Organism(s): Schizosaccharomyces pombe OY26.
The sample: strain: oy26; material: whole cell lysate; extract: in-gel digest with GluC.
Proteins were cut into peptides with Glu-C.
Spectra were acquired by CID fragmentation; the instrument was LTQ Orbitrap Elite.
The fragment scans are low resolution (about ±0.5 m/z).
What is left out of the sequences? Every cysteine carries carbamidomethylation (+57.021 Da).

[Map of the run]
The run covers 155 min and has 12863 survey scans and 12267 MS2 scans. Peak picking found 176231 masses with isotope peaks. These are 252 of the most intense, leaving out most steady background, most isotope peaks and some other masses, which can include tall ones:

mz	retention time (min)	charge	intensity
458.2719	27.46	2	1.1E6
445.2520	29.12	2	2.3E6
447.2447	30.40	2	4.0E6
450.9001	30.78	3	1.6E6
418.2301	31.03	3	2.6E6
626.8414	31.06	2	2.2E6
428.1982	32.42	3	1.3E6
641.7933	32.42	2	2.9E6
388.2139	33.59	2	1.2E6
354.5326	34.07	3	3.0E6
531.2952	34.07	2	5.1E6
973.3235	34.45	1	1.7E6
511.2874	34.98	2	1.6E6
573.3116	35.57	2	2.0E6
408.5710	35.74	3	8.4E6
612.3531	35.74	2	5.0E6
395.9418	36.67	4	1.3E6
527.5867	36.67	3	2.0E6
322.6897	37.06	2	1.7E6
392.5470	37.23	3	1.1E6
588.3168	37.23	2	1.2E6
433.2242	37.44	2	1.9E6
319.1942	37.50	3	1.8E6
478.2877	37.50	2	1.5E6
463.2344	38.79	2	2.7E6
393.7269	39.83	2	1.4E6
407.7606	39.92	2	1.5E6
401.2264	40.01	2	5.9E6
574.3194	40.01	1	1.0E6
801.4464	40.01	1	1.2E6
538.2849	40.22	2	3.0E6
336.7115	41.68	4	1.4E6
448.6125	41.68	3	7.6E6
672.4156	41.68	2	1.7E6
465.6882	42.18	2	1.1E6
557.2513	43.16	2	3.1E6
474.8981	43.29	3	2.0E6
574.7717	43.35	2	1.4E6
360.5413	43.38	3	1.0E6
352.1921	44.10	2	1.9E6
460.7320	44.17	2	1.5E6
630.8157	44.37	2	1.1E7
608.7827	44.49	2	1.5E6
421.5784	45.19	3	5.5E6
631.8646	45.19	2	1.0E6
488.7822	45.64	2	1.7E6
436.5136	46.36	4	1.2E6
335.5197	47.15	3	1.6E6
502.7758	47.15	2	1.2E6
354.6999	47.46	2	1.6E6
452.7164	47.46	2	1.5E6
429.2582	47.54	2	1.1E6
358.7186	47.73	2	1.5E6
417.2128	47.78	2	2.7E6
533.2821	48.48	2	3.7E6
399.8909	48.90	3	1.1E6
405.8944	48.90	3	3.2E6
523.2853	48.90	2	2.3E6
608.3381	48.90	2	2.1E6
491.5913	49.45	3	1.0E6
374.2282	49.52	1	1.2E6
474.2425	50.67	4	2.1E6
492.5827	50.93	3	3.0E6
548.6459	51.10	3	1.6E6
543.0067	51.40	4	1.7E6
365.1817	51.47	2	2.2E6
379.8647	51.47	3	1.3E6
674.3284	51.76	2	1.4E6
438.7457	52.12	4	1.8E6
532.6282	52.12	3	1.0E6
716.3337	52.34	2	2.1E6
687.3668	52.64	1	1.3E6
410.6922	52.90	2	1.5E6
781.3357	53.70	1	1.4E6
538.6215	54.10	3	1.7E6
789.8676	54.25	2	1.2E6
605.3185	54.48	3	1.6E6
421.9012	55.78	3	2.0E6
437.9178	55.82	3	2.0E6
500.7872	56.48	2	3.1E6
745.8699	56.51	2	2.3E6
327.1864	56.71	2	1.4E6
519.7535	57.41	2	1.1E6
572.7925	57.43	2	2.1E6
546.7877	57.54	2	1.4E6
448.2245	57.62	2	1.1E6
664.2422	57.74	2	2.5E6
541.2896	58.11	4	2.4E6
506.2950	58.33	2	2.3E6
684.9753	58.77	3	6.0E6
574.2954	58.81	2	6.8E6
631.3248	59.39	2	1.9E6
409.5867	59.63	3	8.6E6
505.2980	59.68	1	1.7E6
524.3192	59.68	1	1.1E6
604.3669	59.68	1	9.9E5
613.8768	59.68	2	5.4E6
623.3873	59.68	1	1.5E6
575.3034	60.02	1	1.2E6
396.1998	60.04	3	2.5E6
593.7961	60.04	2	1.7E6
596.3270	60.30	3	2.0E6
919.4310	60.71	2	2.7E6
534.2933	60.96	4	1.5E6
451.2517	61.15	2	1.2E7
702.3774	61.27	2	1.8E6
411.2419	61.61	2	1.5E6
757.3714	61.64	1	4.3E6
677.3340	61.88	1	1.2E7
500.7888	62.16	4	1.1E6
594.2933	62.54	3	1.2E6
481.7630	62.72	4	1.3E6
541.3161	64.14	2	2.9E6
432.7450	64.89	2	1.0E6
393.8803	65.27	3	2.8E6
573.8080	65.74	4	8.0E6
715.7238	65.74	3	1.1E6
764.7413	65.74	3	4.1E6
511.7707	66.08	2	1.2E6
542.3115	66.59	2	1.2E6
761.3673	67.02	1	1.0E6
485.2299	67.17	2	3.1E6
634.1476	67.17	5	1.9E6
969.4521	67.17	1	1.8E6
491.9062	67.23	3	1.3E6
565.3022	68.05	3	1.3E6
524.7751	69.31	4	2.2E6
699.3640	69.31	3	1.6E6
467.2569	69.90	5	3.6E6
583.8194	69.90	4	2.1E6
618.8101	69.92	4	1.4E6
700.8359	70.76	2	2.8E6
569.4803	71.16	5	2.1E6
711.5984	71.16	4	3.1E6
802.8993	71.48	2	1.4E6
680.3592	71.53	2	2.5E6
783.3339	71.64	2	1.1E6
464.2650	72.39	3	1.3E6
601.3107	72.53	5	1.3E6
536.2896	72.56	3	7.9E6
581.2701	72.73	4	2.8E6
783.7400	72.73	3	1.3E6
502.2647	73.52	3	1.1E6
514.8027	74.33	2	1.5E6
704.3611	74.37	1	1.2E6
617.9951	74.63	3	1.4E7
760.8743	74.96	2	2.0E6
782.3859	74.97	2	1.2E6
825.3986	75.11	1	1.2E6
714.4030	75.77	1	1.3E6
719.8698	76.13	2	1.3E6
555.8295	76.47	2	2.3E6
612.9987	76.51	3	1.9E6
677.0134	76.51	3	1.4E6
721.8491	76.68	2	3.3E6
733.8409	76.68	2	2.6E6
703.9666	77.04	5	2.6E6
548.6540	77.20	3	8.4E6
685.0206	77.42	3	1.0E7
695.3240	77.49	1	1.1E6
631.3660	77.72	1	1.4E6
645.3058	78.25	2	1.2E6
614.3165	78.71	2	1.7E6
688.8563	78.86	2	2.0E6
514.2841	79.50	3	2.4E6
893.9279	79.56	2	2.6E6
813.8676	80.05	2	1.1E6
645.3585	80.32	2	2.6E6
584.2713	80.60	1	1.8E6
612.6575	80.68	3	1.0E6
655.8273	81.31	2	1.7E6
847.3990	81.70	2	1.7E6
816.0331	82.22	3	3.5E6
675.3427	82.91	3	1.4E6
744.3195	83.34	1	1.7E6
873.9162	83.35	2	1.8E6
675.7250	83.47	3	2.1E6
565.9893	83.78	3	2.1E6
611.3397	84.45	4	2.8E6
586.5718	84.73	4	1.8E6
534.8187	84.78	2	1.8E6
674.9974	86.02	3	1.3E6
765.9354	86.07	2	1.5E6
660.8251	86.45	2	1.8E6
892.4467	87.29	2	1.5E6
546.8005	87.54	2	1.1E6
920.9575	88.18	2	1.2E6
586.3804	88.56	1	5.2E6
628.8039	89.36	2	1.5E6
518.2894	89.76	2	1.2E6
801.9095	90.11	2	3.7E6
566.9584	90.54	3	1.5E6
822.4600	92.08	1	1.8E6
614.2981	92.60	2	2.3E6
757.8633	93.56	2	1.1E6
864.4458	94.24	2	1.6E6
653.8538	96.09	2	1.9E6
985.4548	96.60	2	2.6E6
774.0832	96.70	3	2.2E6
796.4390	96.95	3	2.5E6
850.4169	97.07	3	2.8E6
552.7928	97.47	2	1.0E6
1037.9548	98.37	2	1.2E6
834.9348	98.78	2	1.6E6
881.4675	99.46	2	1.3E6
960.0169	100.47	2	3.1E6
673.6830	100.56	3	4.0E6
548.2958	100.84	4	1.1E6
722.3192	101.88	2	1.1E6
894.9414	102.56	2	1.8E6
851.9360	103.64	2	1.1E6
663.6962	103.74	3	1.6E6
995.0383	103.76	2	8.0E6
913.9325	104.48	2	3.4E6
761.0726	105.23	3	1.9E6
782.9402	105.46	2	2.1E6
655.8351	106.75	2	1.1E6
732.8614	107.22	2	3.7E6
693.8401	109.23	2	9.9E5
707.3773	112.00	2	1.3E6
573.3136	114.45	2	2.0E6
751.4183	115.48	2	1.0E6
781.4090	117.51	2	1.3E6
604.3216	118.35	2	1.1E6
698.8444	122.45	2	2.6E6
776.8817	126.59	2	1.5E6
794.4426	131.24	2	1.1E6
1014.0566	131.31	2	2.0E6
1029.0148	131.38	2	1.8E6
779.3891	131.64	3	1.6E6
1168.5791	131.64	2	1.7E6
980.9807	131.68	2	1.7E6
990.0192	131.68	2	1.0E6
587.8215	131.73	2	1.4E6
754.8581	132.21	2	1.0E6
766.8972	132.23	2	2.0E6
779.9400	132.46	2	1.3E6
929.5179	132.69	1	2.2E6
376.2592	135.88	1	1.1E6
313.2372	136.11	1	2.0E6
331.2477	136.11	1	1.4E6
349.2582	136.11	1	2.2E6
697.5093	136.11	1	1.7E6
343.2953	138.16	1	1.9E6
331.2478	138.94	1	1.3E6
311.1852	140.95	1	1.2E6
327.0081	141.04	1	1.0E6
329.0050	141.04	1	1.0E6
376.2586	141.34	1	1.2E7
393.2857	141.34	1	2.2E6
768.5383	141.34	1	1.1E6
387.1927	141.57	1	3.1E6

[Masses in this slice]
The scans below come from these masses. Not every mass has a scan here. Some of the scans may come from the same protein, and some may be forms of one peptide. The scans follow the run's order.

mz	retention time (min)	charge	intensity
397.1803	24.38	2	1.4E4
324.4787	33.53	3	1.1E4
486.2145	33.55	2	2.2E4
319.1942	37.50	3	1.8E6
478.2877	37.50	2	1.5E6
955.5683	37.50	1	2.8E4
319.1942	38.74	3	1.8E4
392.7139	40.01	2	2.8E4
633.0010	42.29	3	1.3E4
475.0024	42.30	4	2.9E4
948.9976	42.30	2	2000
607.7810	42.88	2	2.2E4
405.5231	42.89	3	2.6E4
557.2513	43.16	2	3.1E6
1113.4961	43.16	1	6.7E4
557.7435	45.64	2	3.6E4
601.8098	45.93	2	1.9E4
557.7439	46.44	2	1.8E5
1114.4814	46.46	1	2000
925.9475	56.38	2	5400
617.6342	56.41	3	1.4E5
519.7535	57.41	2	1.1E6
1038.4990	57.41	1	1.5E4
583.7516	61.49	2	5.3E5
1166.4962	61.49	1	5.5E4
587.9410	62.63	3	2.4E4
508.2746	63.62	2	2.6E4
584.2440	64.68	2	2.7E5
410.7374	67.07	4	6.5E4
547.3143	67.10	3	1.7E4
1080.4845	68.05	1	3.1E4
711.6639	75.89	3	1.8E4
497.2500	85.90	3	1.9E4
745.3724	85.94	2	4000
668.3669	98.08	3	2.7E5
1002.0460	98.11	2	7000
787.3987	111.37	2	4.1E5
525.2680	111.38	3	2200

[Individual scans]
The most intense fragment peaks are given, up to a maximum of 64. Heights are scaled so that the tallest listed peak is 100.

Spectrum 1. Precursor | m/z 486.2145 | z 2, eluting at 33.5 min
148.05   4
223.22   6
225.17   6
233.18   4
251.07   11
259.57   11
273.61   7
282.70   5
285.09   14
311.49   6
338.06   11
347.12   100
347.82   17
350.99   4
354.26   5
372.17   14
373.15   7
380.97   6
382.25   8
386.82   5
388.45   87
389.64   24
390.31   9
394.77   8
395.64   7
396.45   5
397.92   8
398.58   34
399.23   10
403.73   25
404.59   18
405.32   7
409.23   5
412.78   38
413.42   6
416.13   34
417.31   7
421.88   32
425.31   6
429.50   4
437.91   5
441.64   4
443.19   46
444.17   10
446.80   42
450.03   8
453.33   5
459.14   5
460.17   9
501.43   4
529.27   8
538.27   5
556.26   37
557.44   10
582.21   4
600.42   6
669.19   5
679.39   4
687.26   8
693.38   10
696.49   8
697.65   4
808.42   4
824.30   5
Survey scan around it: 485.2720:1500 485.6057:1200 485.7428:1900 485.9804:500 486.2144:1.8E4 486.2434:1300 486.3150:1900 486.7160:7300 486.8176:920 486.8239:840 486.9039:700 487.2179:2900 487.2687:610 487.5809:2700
Best hit: YDHIASHE, 99%
Protein: Protein phosphatase 2C homolog 2 (ptc2, Q09172)
Peaks accounted for: 148.05 y1+; 251.07 a2+; 285.09 y2+; 347.12 y6++; 372.17 y3+; 412.78 b7++; 416.13 b3+; 417.31 b3+ M+1; 443.19 y4+; 444.17 y4+ M+1; 529.27 b4+; 538.27 y5-H2O+; 556.26 y5+; 557.44 y5+ M+1; 582.21 b5-H2O+; 600.42 b5+; 687.26 b6+; 693.38 y6+; 808.42 y7+; 824.30 b7+

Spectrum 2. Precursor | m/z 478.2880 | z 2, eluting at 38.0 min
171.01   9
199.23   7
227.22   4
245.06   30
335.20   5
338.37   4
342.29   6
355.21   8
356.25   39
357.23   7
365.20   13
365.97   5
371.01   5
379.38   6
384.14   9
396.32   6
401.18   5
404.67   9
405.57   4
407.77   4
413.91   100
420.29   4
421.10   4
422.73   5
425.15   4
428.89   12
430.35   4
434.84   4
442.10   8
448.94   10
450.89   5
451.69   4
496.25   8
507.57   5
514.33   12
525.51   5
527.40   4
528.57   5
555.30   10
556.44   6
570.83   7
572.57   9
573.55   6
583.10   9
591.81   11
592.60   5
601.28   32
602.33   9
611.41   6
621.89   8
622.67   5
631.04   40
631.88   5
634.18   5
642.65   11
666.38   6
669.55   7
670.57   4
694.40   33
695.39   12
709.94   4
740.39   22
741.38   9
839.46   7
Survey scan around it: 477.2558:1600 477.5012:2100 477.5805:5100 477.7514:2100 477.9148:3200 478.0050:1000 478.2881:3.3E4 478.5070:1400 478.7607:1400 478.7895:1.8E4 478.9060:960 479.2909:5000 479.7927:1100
Best hit: VVRSLRPE, 99%
Protein: Probable ketol-acid reductoisomerase, mitochondrial (ilv5, P78827)
Peaks accounted for: 171.01 a2+; 199.23 b2+; 245.06 y2+; 355.21 b3+; 356.25 b6++; 384.14 y3-NH3+; 401.18 y3+; 404.67 b7++; 425.15 b4-NH3+; 428.89 y7++; 496.25 y4-H2O+; 514.33 y4+; 555.30 b5+; 601.28 y5+; 602.33 y5+ M+1; 694.40 b6-NH3+; 695.39 b6-NH3+ M+1; 740.39 y6-NH3+; 741.38 y6-NH3+ M+1; 839.46 y7-NH3+

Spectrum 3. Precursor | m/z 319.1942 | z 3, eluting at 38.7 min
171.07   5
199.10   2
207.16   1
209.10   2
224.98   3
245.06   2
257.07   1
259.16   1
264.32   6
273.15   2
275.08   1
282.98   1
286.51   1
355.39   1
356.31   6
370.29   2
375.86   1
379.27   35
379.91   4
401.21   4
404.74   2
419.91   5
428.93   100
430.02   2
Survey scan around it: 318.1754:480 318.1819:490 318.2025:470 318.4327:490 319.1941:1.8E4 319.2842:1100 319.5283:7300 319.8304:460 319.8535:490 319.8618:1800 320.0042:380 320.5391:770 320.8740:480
Same neutral mass as scan 2, in a different charge state. Shared peaks include scan 2's b6++, y3+ and y7++.
Best hit: VVRSLRPE, 99%
Protein: Probable ketol-acid reductoisomerase, mitochondrial (ilv5, P78827)
Peaks accounted for: 171.07 a2+; 356.31 b6++; 379.27 y6++; 401.21 y3+; 419.91 y7-H2O++; 428.93 y7++

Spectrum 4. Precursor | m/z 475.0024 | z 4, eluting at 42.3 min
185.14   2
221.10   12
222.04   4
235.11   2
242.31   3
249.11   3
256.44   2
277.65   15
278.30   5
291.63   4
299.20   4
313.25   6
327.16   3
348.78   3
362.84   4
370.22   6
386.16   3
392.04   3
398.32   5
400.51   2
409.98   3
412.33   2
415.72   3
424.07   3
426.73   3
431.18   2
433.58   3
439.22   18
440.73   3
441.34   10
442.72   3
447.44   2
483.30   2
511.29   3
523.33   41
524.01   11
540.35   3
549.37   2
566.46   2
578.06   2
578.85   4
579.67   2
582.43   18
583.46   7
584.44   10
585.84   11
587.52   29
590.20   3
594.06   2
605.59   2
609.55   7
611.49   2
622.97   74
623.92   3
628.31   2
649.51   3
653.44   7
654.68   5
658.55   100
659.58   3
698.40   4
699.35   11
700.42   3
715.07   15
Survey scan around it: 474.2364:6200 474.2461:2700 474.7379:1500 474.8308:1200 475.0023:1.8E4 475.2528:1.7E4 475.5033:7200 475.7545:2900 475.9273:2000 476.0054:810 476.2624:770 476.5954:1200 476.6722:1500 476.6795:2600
Best hit: AARVALAAQPRGTKDGADE, 99%
Protein: GTP-binding protein rho3 (rho3, O13928)
Peaks accounted for: 299.20 b3+; 398.32 b4+; 439.22 y13+++; 441.34 a5+; 523.33 y10++; 582.43 b6+; 583.46 b6+ M+1; 584.44 b18+++; 585.84 y17+++; 587.52 y11++; 622.97 y12++; 653.44 b7+; 658.55 y13++; 715.07 y14++

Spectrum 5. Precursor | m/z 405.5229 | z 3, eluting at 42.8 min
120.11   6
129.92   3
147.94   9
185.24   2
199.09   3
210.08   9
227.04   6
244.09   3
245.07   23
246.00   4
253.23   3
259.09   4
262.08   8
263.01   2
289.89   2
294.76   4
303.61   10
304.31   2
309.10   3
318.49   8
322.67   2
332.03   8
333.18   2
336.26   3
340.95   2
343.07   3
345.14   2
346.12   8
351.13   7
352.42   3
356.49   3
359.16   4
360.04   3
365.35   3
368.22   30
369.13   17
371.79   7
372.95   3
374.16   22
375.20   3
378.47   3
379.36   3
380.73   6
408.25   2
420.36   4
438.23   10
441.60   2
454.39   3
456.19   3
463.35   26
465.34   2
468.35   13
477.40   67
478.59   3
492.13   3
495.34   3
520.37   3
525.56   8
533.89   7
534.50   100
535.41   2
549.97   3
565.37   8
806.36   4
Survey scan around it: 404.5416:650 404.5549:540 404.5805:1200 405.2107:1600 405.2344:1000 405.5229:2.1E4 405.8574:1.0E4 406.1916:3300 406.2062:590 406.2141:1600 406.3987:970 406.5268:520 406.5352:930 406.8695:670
Best hit: RGHSPAEAFNE, 99%
Protein: Probable ketol-acid reductoisomerase, mitochondrial (ilv5, P78827)
Peaks accounted for: 120.11 Imm-F; 147.94 y1+; 244.09 y2-H2O+; 245.07 y2-NH3+; 262.08 y2+; 303.61 b6++; 351.13 b3+; 368.22 b7++; 438.23 b4+; 468.35 b9-H2O++; 477.40 b9++; 534.50 b10++; 806.36 b8+

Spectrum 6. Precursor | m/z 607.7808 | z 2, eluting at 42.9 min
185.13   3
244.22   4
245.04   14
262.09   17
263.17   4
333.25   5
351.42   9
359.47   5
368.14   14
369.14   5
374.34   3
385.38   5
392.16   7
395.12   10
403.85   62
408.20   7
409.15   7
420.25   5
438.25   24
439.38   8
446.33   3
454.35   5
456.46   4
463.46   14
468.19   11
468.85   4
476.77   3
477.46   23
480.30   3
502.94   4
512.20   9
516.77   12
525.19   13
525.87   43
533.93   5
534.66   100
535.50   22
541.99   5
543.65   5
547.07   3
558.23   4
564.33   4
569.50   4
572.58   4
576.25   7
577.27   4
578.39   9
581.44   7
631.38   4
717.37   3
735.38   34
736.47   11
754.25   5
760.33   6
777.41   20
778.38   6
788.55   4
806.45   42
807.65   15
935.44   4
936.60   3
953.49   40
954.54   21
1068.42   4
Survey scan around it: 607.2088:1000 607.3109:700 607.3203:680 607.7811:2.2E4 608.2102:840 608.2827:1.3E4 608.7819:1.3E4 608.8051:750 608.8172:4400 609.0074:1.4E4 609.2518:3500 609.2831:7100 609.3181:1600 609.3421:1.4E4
The same neutral mass as scan 5, in a different charge state and at about the same time. Shared peaks include scan 5's b3+, b4+, b7++, b8+, b9++, b10++ and y2+.
Best hit: RGHSPAEAFNE, 99%
Protein: Probable ketol-acid reductoisomerase, mitochondrial (ilv5, P78827)
Peaks accounted for: 244.22 y2-H2O+; 245.04 y2-NH3+; 262.09 y2+; 333.25 b3-H2O+; 351.42 b3+; 368.14 b7++; 392.16 y3-NH3+; 403.85 b8++; 409.15 y3+; 420.25 b4-H2O+; 438.25 b4+; 439.38 b4+ M+1; 477.46 b9++; 480.30 y4+; 534.66 b10++; 578.39 a6+; 717.37 b7-H2O+; 735.38 b7+; 736.47 b7+ M+1; 760.33 y7-NH3+; 777.41 y7+; 778.38 y7+ M+1; 788.55 b8-H2O+; 806.45 b8+; 807.65 b8+ M+1; 935.44 b9-H2O+; 953.49 b9+; 954.54 b9+ M+1

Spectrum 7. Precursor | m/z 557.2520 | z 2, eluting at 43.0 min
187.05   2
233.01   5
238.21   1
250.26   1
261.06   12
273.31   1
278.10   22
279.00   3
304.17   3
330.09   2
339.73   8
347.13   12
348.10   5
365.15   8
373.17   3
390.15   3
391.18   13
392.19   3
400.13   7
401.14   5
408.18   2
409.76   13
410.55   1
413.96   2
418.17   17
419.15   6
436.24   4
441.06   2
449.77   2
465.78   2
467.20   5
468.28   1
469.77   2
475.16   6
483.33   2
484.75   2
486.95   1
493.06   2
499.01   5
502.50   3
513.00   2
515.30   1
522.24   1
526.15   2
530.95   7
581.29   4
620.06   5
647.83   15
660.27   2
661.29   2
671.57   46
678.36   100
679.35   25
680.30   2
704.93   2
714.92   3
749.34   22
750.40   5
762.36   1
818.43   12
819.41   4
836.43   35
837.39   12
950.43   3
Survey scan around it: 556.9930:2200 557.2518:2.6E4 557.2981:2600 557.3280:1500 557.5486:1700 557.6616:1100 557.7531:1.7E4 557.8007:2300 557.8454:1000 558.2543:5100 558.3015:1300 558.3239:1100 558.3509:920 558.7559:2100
Best hit: YNSAPNYRE, 99%
Protein: Probable ketol-acid reductoisomerase, mitochondrial (ilv5, P78827)
Peaks accounted for: 261.06 b2-NH3+; 278.10 b2+; 304.17 y2+; 339.73 y5++; 347.13 b3-H2O+; 365.15 b3+; 409.76 y7-H2O++; 418.17 b4-H2O+; 436.24 b4+; 467.20 y3+; 468.28 y3+ M+1; 581.29 y4+; 678.36 y5+; 679.35 y5+ M+1; 749.34 y6+; 750.40 y6+ M+1; 818.43 y7-H2O+; 836.43 y7+; 837.39 y7+ M+1; 950.43 y8+

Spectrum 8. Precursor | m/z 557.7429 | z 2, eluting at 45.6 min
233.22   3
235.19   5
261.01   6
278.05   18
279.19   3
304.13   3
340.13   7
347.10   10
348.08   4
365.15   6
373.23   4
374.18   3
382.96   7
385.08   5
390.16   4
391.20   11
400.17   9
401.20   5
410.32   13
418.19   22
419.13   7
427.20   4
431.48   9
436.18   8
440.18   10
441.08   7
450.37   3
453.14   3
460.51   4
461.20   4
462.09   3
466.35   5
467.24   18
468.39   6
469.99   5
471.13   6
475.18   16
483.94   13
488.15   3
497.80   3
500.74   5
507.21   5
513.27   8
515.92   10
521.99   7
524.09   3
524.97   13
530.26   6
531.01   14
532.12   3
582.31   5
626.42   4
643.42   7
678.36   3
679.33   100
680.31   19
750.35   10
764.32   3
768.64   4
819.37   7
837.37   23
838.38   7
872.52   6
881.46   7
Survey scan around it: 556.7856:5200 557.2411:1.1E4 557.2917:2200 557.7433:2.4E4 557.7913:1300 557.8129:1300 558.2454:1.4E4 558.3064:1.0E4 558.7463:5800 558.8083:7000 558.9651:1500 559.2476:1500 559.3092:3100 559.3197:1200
Relative to scan 7, this peptide measures about 0.98 Da heavier. Recurring here: scan 7's b2+, b3+, b4+, y2+ and y3+.
Best hit: YNSAPN(deam)YRE, 98%
Protein: Probable ketol-acid reductoisomerase, mitochondrial (ilv5, P78827)
Peaks accounted for: 261.01 b2-NH3+; 278.05 b2+; 304.13 y2+; 347.10 b3-H2O+; 365.15 b3+; 410.32 y7-H2O++; 418.19 b4-H2O+; 436.18 b4+; 467.24 y3+; 468.39 y3+ M+1; 582.31 y4+; 679.33 y5+; 680.31 y5+ M+1; 750.35 y6+; 819.37 y7-H2O+; 837.37 y7+; 838.38 y7+ M+1

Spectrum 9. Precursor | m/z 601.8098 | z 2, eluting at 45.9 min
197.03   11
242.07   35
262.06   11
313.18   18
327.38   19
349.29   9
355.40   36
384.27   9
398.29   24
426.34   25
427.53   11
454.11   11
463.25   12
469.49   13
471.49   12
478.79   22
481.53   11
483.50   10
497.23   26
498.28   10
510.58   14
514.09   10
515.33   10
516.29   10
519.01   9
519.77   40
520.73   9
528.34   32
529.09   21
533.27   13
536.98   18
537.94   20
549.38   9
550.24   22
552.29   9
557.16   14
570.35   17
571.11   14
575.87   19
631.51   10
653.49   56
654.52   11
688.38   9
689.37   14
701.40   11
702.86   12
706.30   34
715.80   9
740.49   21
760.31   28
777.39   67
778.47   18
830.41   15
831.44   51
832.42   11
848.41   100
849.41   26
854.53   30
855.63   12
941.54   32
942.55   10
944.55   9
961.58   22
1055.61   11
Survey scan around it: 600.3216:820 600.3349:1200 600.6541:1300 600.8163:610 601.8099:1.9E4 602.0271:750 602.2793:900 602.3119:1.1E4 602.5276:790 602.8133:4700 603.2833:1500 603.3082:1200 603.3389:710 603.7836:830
Best hit: GALIAARSNSNE, 99%
Protein: Mitochondrial inner membrane m-AAA protease component yta12 (yta12, Q9HGM3)
Peaks accounted for: 242.07 b3+; 262.06 y2+; 349.29 y3+; 355.40 b4+; 398.29 a5+; 426.34 b5+; 463.25 y4+; 528.34 b11++; 533.27 y5-NH3+; 537.94 y10++; 550.24 y5+; 653.49 b7+; 654.52 b7+ M+1; 688.38 y6-H2O+; 689.37 y6-NH3+; 706.30 y6+; 740.49 b8+; 760.31 y7-NH3+; 777.39 y7+; 778.47 y7+ M+1; 830.41 y8-H2O+; 831.44 y8-NH3+; 832.42 y8-NH3+ M+1; 848.41 y8+; 849.41 y8+ M+1; 854.53 b9+; 855.63 b9+ M+1; 941.54 b10+; 942.55 b10+ M+1; 961.58 y9+; 1055.61 b11+

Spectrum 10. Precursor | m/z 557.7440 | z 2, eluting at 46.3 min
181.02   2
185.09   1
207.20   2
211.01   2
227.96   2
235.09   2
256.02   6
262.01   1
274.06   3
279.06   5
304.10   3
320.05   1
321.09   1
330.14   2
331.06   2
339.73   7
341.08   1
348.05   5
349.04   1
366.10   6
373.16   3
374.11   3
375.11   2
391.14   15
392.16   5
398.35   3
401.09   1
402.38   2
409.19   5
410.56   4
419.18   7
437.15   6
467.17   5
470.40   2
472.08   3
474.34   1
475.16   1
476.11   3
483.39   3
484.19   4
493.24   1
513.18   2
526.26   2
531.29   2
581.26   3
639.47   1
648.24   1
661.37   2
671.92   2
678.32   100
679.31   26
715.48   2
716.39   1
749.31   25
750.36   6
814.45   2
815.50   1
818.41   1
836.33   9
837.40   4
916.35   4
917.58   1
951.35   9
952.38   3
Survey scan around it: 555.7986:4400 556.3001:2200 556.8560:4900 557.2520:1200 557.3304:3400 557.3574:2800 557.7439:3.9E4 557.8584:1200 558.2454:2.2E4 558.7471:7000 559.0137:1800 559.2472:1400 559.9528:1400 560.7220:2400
Compared with scan 7, the neutral mass is about 0.98 Da heavier. The peaks in common include that scan's y2+, y3+, y4+, y5+, y5++, y6+ and y7+.
Best hit: YN(deam)SAPNYRE, 99%
Protein: Probable ketol-acid reductoisomerase, mitochondrial (ilv5, P78827)
Peaks accounted for: 279.06 b2+; 304.10 y2+; 339.73 y5++; 348.05 b3-H2O+; 366.10 b3+; 437.15 b4+; 467.17 y3+; 581.26 y4+; 678.32 y5+; 679.31 y5+ M+1; 749.31 y6+; 750.36 y6+ M+1; 836.33 y7+; 837.40 y7+ M+1; 951.35 y8+; 952.38 y8+ M+1

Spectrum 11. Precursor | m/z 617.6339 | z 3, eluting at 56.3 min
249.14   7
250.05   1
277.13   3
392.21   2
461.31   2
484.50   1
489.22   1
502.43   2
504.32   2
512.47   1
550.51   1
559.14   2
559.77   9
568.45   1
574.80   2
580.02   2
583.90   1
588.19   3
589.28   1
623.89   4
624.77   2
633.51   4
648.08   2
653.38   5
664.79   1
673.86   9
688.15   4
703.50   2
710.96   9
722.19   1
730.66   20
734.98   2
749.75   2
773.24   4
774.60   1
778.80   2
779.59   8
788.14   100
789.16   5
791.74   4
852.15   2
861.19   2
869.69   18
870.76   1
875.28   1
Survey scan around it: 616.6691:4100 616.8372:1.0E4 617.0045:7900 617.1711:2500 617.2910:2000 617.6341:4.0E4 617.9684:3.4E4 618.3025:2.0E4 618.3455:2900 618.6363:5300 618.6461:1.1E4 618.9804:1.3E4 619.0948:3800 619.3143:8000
Best hit: LYDNVENGNEAKRSLE, 99%
Protein: Probable ketol-acid reductoisomerase, mitochondrial (ilv5, P78827)
Peaks accounted for: 249.14 a2+; 277.13 b2+; 502.43 y9++; 559.77 y10++; 580.02 y15+++; 623.89 y11++; 703.50 y6+; 730.66 y13++; 788.14 y14++; 869.69 y15++

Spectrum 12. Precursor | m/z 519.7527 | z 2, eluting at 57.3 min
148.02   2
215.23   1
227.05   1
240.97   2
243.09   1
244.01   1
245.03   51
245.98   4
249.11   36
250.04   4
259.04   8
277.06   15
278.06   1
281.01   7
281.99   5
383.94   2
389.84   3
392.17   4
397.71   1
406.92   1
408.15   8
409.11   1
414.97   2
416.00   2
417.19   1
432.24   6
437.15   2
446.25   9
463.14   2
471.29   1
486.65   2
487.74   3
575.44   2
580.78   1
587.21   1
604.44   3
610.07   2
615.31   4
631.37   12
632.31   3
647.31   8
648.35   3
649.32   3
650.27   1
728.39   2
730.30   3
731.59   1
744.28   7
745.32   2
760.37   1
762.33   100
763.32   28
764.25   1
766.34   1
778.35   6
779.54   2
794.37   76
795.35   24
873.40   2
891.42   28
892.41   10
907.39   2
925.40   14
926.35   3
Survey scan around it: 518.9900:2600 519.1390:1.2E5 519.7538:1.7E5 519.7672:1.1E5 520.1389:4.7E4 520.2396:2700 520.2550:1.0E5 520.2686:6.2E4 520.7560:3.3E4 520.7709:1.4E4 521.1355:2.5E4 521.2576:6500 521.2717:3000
Best hit: LYDKELEE, 99%
Protein: Probable ketol-acid reductoisomerase, mitochondrial (ilv5, P78827)
Peaks accounted for: 249.11 a2+; 259.04 y2-H2O+ or b2-H2O+; 277.06 y2+ or b2+; 392.17 b3+; 446.25 b7++; 631.37 b5-H2O+; 647.31 y5+; 648.35 y5+ M+1; 649.32 b5+; 650.27 b5+ M+1; 762.33 y6+; 763.32 y6+ M+1; 891.42 b7+; 892.41 b7+ M+1; 907.39 y7-H2O+; 925.40 y7+; 926.35 y7+ M+1

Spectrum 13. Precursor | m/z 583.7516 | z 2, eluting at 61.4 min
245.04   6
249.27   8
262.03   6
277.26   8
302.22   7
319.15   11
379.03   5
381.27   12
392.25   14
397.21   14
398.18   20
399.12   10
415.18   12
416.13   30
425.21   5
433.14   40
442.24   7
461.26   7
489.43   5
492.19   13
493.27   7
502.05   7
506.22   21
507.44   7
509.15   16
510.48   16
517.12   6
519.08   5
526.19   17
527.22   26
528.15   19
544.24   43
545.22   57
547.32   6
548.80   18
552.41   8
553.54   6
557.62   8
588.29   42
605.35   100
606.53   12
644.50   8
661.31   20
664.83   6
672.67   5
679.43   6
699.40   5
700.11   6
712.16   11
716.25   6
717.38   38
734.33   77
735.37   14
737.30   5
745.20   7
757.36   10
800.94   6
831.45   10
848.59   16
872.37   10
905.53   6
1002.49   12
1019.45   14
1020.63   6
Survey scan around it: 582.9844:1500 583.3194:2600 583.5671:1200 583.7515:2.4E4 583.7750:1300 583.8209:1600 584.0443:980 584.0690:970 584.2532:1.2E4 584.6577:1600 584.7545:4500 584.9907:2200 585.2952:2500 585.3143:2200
Best hit: LYDNVENGNE, 99%
Protein: Probable ketol-acid reductoisomerase, mitochondrial (ilv5, P78827)
Peaks accounted for: 245.04 y2-NH3+; 249.27 a2+; 262.03 y2+; 277.26 b2+; 319.15 y3+; 392.25 b3+; 415.18 y4-H2O+; 416.13 y4-NH3+; 433.14 y4+; 506.22 b4+; 545.22 y5-NH3+; 588.29 b5-NH3+; 605.35 b5+; 606.53 b5+ M+1; 661.31 y6+; 716.25 b6-H2O+; 734.33 b6+; 735.37 b6+ M+1; 757.36 y7-H2O+; 831.45 b7-NH3+; 872.37 y8-H2O+; 905.53 b8+; 1002.49 b9-NH3+; 1019.45 b9+; 1020.63 b9+ M+1

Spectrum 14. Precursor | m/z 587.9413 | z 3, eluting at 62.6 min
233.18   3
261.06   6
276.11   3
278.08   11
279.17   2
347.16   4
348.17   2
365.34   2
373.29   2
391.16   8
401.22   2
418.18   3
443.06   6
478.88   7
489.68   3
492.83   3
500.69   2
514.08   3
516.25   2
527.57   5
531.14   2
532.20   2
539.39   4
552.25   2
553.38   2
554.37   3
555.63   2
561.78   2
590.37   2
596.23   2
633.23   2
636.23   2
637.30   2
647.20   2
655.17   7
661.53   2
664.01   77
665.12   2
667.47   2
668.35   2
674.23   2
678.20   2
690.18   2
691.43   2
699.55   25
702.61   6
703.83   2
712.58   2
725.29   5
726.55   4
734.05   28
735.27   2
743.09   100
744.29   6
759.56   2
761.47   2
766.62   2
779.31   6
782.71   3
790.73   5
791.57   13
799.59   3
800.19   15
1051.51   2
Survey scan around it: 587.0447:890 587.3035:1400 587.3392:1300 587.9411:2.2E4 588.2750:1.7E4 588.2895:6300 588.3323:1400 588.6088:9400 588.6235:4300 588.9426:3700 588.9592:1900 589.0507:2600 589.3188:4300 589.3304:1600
Best hit: YNSAPNYRELYDKE, 99%
Protein: Probable ketol-acid reductoisomerase, mitochondrial (ilv5, P78827)
Peaks accounted for: 261.06 b2-NH3+; 276.11 y2+; 278.08 b2+; 347.16 b3-H2O+; 391.16 y3+; 418.18 b4-H2O+; 554.37 y4+; 664.01 y10++; 667.47 y5+; 699.55 y11++; 734.05 y12-H2O++; 743.09 y12++; 779.31 y6-NH3+; 800.19 y13++

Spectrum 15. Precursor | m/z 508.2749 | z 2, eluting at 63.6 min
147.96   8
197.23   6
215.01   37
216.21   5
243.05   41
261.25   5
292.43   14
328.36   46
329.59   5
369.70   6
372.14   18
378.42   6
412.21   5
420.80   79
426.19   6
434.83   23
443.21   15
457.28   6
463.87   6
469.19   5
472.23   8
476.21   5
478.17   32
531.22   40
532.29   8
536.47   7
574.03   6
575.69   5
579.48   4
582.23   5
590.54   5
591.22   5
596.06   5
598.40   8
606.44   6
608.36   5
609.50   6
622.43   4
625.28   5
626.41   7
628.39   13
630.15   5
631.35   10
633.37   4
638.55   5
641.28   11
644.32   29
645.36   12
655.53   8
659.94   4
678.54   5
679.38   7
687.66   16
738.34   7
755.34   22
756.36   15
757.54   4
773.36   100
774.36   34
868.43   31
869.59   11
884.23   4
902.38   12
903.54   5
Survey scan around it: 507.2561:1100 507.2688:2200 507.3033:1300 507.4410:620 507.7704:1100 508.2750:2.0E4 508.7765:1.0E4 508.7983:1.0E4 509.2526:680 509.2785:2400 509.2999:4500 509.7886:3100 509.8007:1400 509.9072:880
Best hit: LEEIRNLE, 99%
Protein: Probable ketol-acid reductoisomerase, mitochondrial (ilv5, P78827)
Peaks accounted for: 147.96 y1+; 215.01 a2+; 243.05 b2+; 372.14 b3+; 434.83 b7++; 531.22 y4+; 532.29 y4+ M+1; 641.28 b5+; 644.32 y5+; 645.36 y5+ M+1; 738.34 b6-NH3+; 755.34 b6+; 773.36 y6+; 774.36 y6+ M+1; 868.43 b7+; 869.59 b7+ M+1; 902.38 y7+; 903.54 y7+ M+1

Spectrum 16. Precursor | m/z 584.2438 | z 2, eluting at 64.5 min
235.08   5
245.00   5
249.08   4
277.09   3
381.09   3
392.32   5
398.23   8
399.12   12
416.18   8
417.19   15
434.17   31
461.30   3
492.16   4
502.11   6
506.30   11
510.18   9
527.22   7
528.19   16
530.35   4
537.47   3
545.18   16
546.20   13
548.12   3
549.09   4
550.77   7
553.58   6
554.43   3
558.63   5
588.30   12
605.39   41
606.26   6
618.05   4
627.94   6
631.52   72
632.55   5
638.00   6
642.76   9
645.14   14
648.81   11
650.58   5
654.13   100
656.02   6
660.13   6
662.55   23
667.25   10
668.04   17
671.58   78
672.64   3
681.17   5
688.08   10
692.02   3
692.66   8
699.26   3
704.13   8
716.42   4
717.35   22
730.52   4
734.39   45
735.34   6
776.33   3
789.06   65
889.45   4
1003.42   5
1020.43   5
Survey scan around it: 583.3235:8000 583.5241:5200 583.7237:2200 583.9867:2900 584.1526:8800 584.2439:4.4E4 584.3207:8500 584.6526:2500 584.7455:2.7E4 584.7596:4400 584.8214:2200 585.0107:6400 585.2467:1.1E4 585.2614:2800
Relative to scan 13, the neutral mass is about 0.98 Da heavier. The peaks in common include that scan's b3+, b4+, b5+ and b6+.
Best hit: LYDNVEN(deam)GNE, 80% or LYDNVENGN(deam)E, 15%
Protein: Probable ketol-acid reductoisomerase, mitochondrial (ilv5, P78827)
Fragments explained for the leading candidate: 392.32 b3+; 416.18 y4-H2O+; 417.19 y4-NH3+; 434.17 y4+; 506.30 b4+; 545.18 y5-H2O+; 588.30 b5-NH3+; 605.39 b5+; 606.26 b5+ M+1; 716.42 b6-H2O+; 717.35 b6-NH3+; 734.39 b6+; 735.34 b6+ M+1; 776.33 y7+; 889.45 b8-NH3+; 1003.42 b9-NH3+; 1020.43 b9+

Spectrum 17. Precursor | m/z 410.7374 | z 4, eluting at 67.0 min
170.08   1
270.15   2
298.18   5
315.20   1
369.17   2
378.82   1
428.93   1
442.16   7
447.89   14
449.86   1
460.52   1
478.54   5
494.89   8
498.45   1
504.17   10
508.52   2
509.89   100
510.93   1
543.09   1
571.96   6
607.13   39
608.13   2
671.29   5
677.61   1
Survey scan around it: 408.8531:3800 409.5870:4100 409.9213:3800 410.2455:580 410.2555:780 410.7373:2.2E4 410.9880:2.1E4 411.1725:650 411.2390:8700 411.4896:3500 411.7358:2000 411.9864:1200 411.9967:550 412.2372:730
Best hit: IWKAGEVVRSLRPE, 99%
Protein: Probable ketol-acid reductoisomerase, mitochondrial (ilv5, P78827)
Peaks accounted for: 447.89 y12+++; 478.54 y8++; 509.89 y13+++; 607.13 y11++; 671.29 y12++

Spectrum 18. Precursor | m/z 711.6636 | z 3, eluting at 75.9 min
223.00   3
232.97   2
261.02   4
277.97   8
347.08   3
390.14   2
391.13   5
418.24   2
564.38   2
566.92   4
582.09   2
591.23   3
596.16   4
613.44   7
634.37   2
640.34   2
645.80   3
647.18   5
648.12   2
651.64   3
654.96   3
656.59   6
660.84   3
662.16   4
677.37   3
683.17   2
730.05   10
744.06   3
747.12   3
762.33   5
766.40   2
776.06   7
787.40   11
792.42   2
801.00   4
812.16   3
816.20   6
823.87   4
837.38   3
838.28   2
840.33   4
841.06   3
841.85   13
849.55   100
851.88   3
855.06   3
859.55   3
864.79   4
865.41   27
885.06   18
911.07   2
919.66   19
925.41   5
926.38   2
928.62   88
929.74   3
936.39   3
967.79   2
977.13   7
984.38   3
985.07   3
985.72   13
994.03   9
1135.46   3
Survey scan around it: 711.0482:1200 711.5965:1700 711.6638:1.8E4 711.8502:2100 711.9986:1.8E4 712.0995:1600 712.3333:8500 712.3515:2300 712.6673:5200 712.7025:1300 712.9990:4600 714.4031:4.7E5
Against scan 14, this peptide measures about 371.17 Da heavier. The peaks in common include that scan's b2+. Moved by the same mass, divided by the ion's charge: scan 14's y3+ to 762.33 (y6+ here), y4+ to 925.41 (y7+ here), y10++ to 849.55 (y13++ here), y11++ to 885.06 (y14++ here), y12++ to 928.62 (y15++ here).
Best hit: YNSAPNYRELYDKELEE, 99%
Protein: Probable ketol-acid reductoisomerase, mitochondrial (ilv5, P78827)
Peaks accounted for: 261.02 b2-NH3+; 277.97 b2+; 347.08 b3-H2O+; 390.14 y3+; 762.33 y6+; 801.00 y12++; 849.55 y13++; 885.06 y14++; 925.41 y7+; 926.38 y7+ M+1; 928.62 y15++; 985.72 y16++

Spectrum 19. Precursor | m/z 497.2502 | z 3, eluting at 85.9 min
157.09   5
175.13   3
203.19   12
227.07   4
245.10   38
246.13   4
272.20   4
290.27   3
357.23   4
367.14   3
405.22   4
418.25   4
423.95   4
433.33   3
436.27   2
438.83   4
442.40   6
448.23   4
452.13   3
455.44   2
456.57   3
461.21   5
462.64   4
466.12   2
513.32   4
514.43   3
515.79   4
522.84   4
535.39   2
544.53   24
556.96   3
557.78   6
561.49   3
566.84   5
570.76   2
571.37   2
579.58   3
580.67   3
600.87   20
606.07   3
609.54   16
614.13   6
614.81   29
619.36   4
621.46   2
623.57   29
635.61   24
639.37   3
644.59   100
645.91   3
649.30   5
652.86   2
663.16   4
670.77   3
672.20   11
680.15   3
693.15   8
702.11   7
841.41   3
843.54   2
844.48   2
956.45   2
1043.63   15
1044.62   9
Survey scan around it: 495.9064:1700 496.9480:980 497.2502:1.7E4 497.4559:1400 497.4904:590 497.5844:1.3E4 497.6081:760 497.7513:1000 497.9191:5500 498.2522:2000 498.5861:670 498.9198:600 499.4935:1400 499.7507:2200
Best hit: SDSLGHMLKYIPE, 99%
Protein: Histidine protein methyltransferase 1 (SPAC1071.05, Q9UTQ8)
Peaks accounted for: 175.13 a2+; 203.19 b2+; 227.07 y2-H2O+; 245.10 y2+; 515.79 y8++; 544.53 y9++; 566.84 b10++; 600.87 y10++; 614.81 b11-NH3++ or b11-H2O++; 623.57 b11++; 635.61 y11-H2O++; 644.59 y11++; 649.30 y5+; 672.20 b12++; 841.41 b8+

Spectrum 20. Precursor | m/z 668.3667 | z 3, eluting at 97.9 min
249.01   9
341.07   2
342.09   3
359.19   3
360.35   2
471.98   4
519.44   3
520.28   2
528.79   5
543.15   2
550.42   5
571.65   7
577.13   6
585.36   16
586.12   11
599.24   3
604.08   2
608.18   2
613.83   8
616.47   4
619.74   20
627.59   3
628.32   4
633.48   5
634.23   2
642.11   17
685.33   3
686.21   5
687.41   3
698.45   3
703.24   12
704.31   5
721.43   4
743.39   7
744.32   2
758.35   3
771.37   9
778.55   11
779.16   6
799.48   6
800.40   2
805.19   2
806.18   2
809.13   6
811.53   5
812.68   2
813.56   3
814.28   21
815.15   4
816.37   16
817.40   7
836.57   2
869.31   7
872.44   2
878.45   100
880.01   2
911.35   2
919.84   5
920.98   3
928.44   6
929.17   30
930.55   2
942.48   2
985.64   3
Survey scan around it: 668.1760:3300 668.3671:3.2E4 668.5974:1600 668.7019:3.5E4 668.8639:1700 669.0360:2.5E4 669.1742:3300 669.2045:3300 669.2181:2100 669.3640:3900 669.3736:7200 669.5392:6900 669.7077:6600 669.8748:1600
Best hit: AIKKGSIIMNLLSDAAQTE, 99%
Protein: Probable ketol-acid reductoisomerase, mitochondrial (ilv5, P78827)
Peaks accounted for: 249.01 y2+; 359.19 y3-H2O+; 471.98 b9++; 585.36 b6+ or b11++; 619.74 b18+++; 642.11 b12++; 698.45 b7+; 703.24 y7-H2O+; 721.43 y7+; 778.55 b15++; 811.53 b8+; 812.68 b8+ M+1; 814.28 b16++; 816.37 y8-H2O+; 878.45 b17++; 942.48 b9+

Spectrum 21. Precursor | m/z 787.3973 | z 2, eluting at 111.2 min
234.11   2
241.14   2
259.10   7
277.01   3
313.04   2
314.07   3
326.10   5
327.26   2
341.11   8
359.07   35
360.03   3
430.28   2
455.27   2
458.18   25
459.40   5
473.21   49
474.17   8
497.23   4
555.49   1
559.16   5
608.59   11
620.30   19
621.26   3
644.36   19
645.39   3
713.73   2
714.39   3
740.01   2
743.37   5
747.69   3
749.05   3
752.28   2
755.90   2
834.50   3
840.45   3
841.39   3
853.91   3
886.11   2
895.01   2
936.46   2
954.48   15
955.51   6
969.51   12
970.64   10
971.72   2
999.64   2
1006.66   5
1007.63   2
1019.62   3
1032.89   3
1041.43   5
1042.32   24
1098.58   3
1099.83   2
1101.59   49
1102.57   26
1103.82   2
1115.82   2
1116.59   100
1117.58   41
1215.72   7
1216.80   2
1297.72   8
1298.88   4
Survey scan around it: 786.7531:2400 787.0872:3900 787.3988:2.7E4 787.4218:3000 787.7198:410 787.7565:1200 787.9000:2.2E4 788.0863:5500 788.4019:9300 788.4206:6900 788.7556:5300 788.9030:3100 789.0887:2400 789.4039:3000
Best hit: DGWVPGKTLFPVEE, 99%
Protein: Probable ketol-acid reductoisomerase, mitochondrial (ilv5, P78827)
Peaks accounted for: 259.10 y2-H2O+; 277.01 y2+; 341.11 b3-H2O+; 359.07 b3+; 360.03 b3+ M+1; 430.28 a4+; 458.18 b4+; 473.21 y4+; 474.17 y4+ M+1; 608.59 y11++; 620.30 y5+; 621.26 y5+ M+1; 834.50 y7+; 841.39 b8+; 936.46 b9-H2O+; 954.48 b9+; 955.51 b9+ M+1; 1019.62 y9+; 1098.58 y10-H2O+; 1101.59 b10+; 1102.57 b10+ M+1; 1116.59 y10+; 1117.58 y10+ M+1; 1215.72 y11+; 1216.80 y11+ M+1; 1297.72 b12+; 1298.88 b12+ M+1

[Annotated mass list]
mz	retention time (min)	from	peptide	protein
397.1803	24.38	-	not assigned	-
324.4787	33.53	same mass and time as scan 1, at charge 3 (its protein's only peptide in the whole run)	YDHIASHE	ptc2 (rests on one peptide)
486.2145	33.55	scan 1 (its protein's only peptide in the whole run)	YDHIASHE	ptc2 (rests on one peptide)
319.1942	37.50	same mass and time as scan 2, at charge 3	VVRSLRPE	ilv5
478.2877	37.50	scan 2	VVRSLRPE	ilv5
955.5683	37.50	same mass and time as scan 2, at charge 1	VVRSLRPE	ilv5
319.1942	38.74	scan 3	VVRSLRPE	ilv5
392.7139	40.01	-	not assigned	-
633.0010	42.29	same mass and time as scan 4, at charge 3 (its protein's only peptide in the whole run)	AARVALAAQPRGTKDGADE	rho3 (rests on one peptide)
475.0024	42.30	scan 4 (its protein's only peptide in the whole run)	AARVALAAQPRGTKDGADE	rho3 (rests on one peptide)
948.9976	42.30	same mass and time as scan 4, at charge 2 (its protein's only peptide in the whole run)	AARVALAAQPRGTKDGADE	rho3 (rests on one peptide)
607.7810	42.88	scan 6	RGHSPAEAFNE	ilv5
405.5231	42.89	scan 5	RGHSPAEAFNE	ilv5
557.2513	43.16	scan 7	YNSAPNYRE	ilv5
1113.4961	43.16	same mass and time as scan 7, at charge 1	YNSAPNYRE	ilv5
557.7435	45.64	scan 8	YNSAPN(deam)YRE	ilv5
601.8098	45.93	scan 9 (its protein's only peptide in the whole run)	GALIAARSNSNE	yta12 (rests on one peptide)
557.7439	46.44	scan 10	YN(deam)SAPNYRE	ilv5
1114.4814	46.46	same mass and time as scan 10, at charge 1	YN(deam)SAPNYRE	ilv5
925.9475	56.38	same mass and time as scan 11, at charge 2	LYDNVENGNEAKRSLE	ilv5
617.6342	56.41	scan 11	LYDNVENGNEAKRSLE	ilv5
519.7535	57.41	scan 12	LYDKELEE	ilv5
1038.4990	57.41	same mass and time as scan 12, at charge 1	LYDKELEE	ilv5
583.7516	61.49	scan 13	LYDNVENGNE	ilv5
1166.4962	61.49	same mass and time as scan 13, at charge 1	LYDNVENGNE	ilv5
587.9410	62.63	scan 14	YNSAPNYRELYDKE	ilv5
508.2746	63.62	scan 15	LEEIRNLE	ilv5
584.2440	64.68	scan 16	LYDNVEN(deam)GNE (site uncertain)	ilv5
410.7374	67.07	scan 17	IWKAGEVVRSLRPE	ilv5
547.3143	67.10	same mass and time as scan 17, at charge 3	IWKAGEVVRSLRPE	ilv5
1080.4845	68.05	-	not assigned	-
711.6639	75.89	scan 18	YNSAPNYRELYDKELEE	ilv5
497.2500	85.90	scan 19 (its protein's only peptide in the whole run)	SDSLGHMLKYIPE	SPAC1071.05 (rests on one peptide)
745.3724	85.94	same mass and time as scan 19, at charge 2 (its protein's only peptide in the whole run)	SDSLGHMLKYIPE	SPAC1071.05 (rests on one peptide)
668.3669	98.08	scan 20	AIKKGSIIMNLLSDAAQTE	ilv5
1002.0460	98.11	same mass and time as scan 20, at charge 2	AIKKGSIIMNLLSDAAQTE	ilv5
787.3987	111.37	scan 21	DGWVPGKTLFPVEE	ilv5
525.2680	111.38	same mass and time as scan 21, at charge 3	DGWVPGKTLFPVEE	ilv5

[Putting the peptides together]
- Scans 2, 3, 5, 6, 7, 8, 10, 11, 12, 13, 14, 15, 16, 17, 18, 20 and 21: 12 peptides of Probable ketol-acid reductoisomerase, mitochondrial (ilv5, P78827). These scans cover residues 127-159, 288-298 and 349-400 of its 404 residues.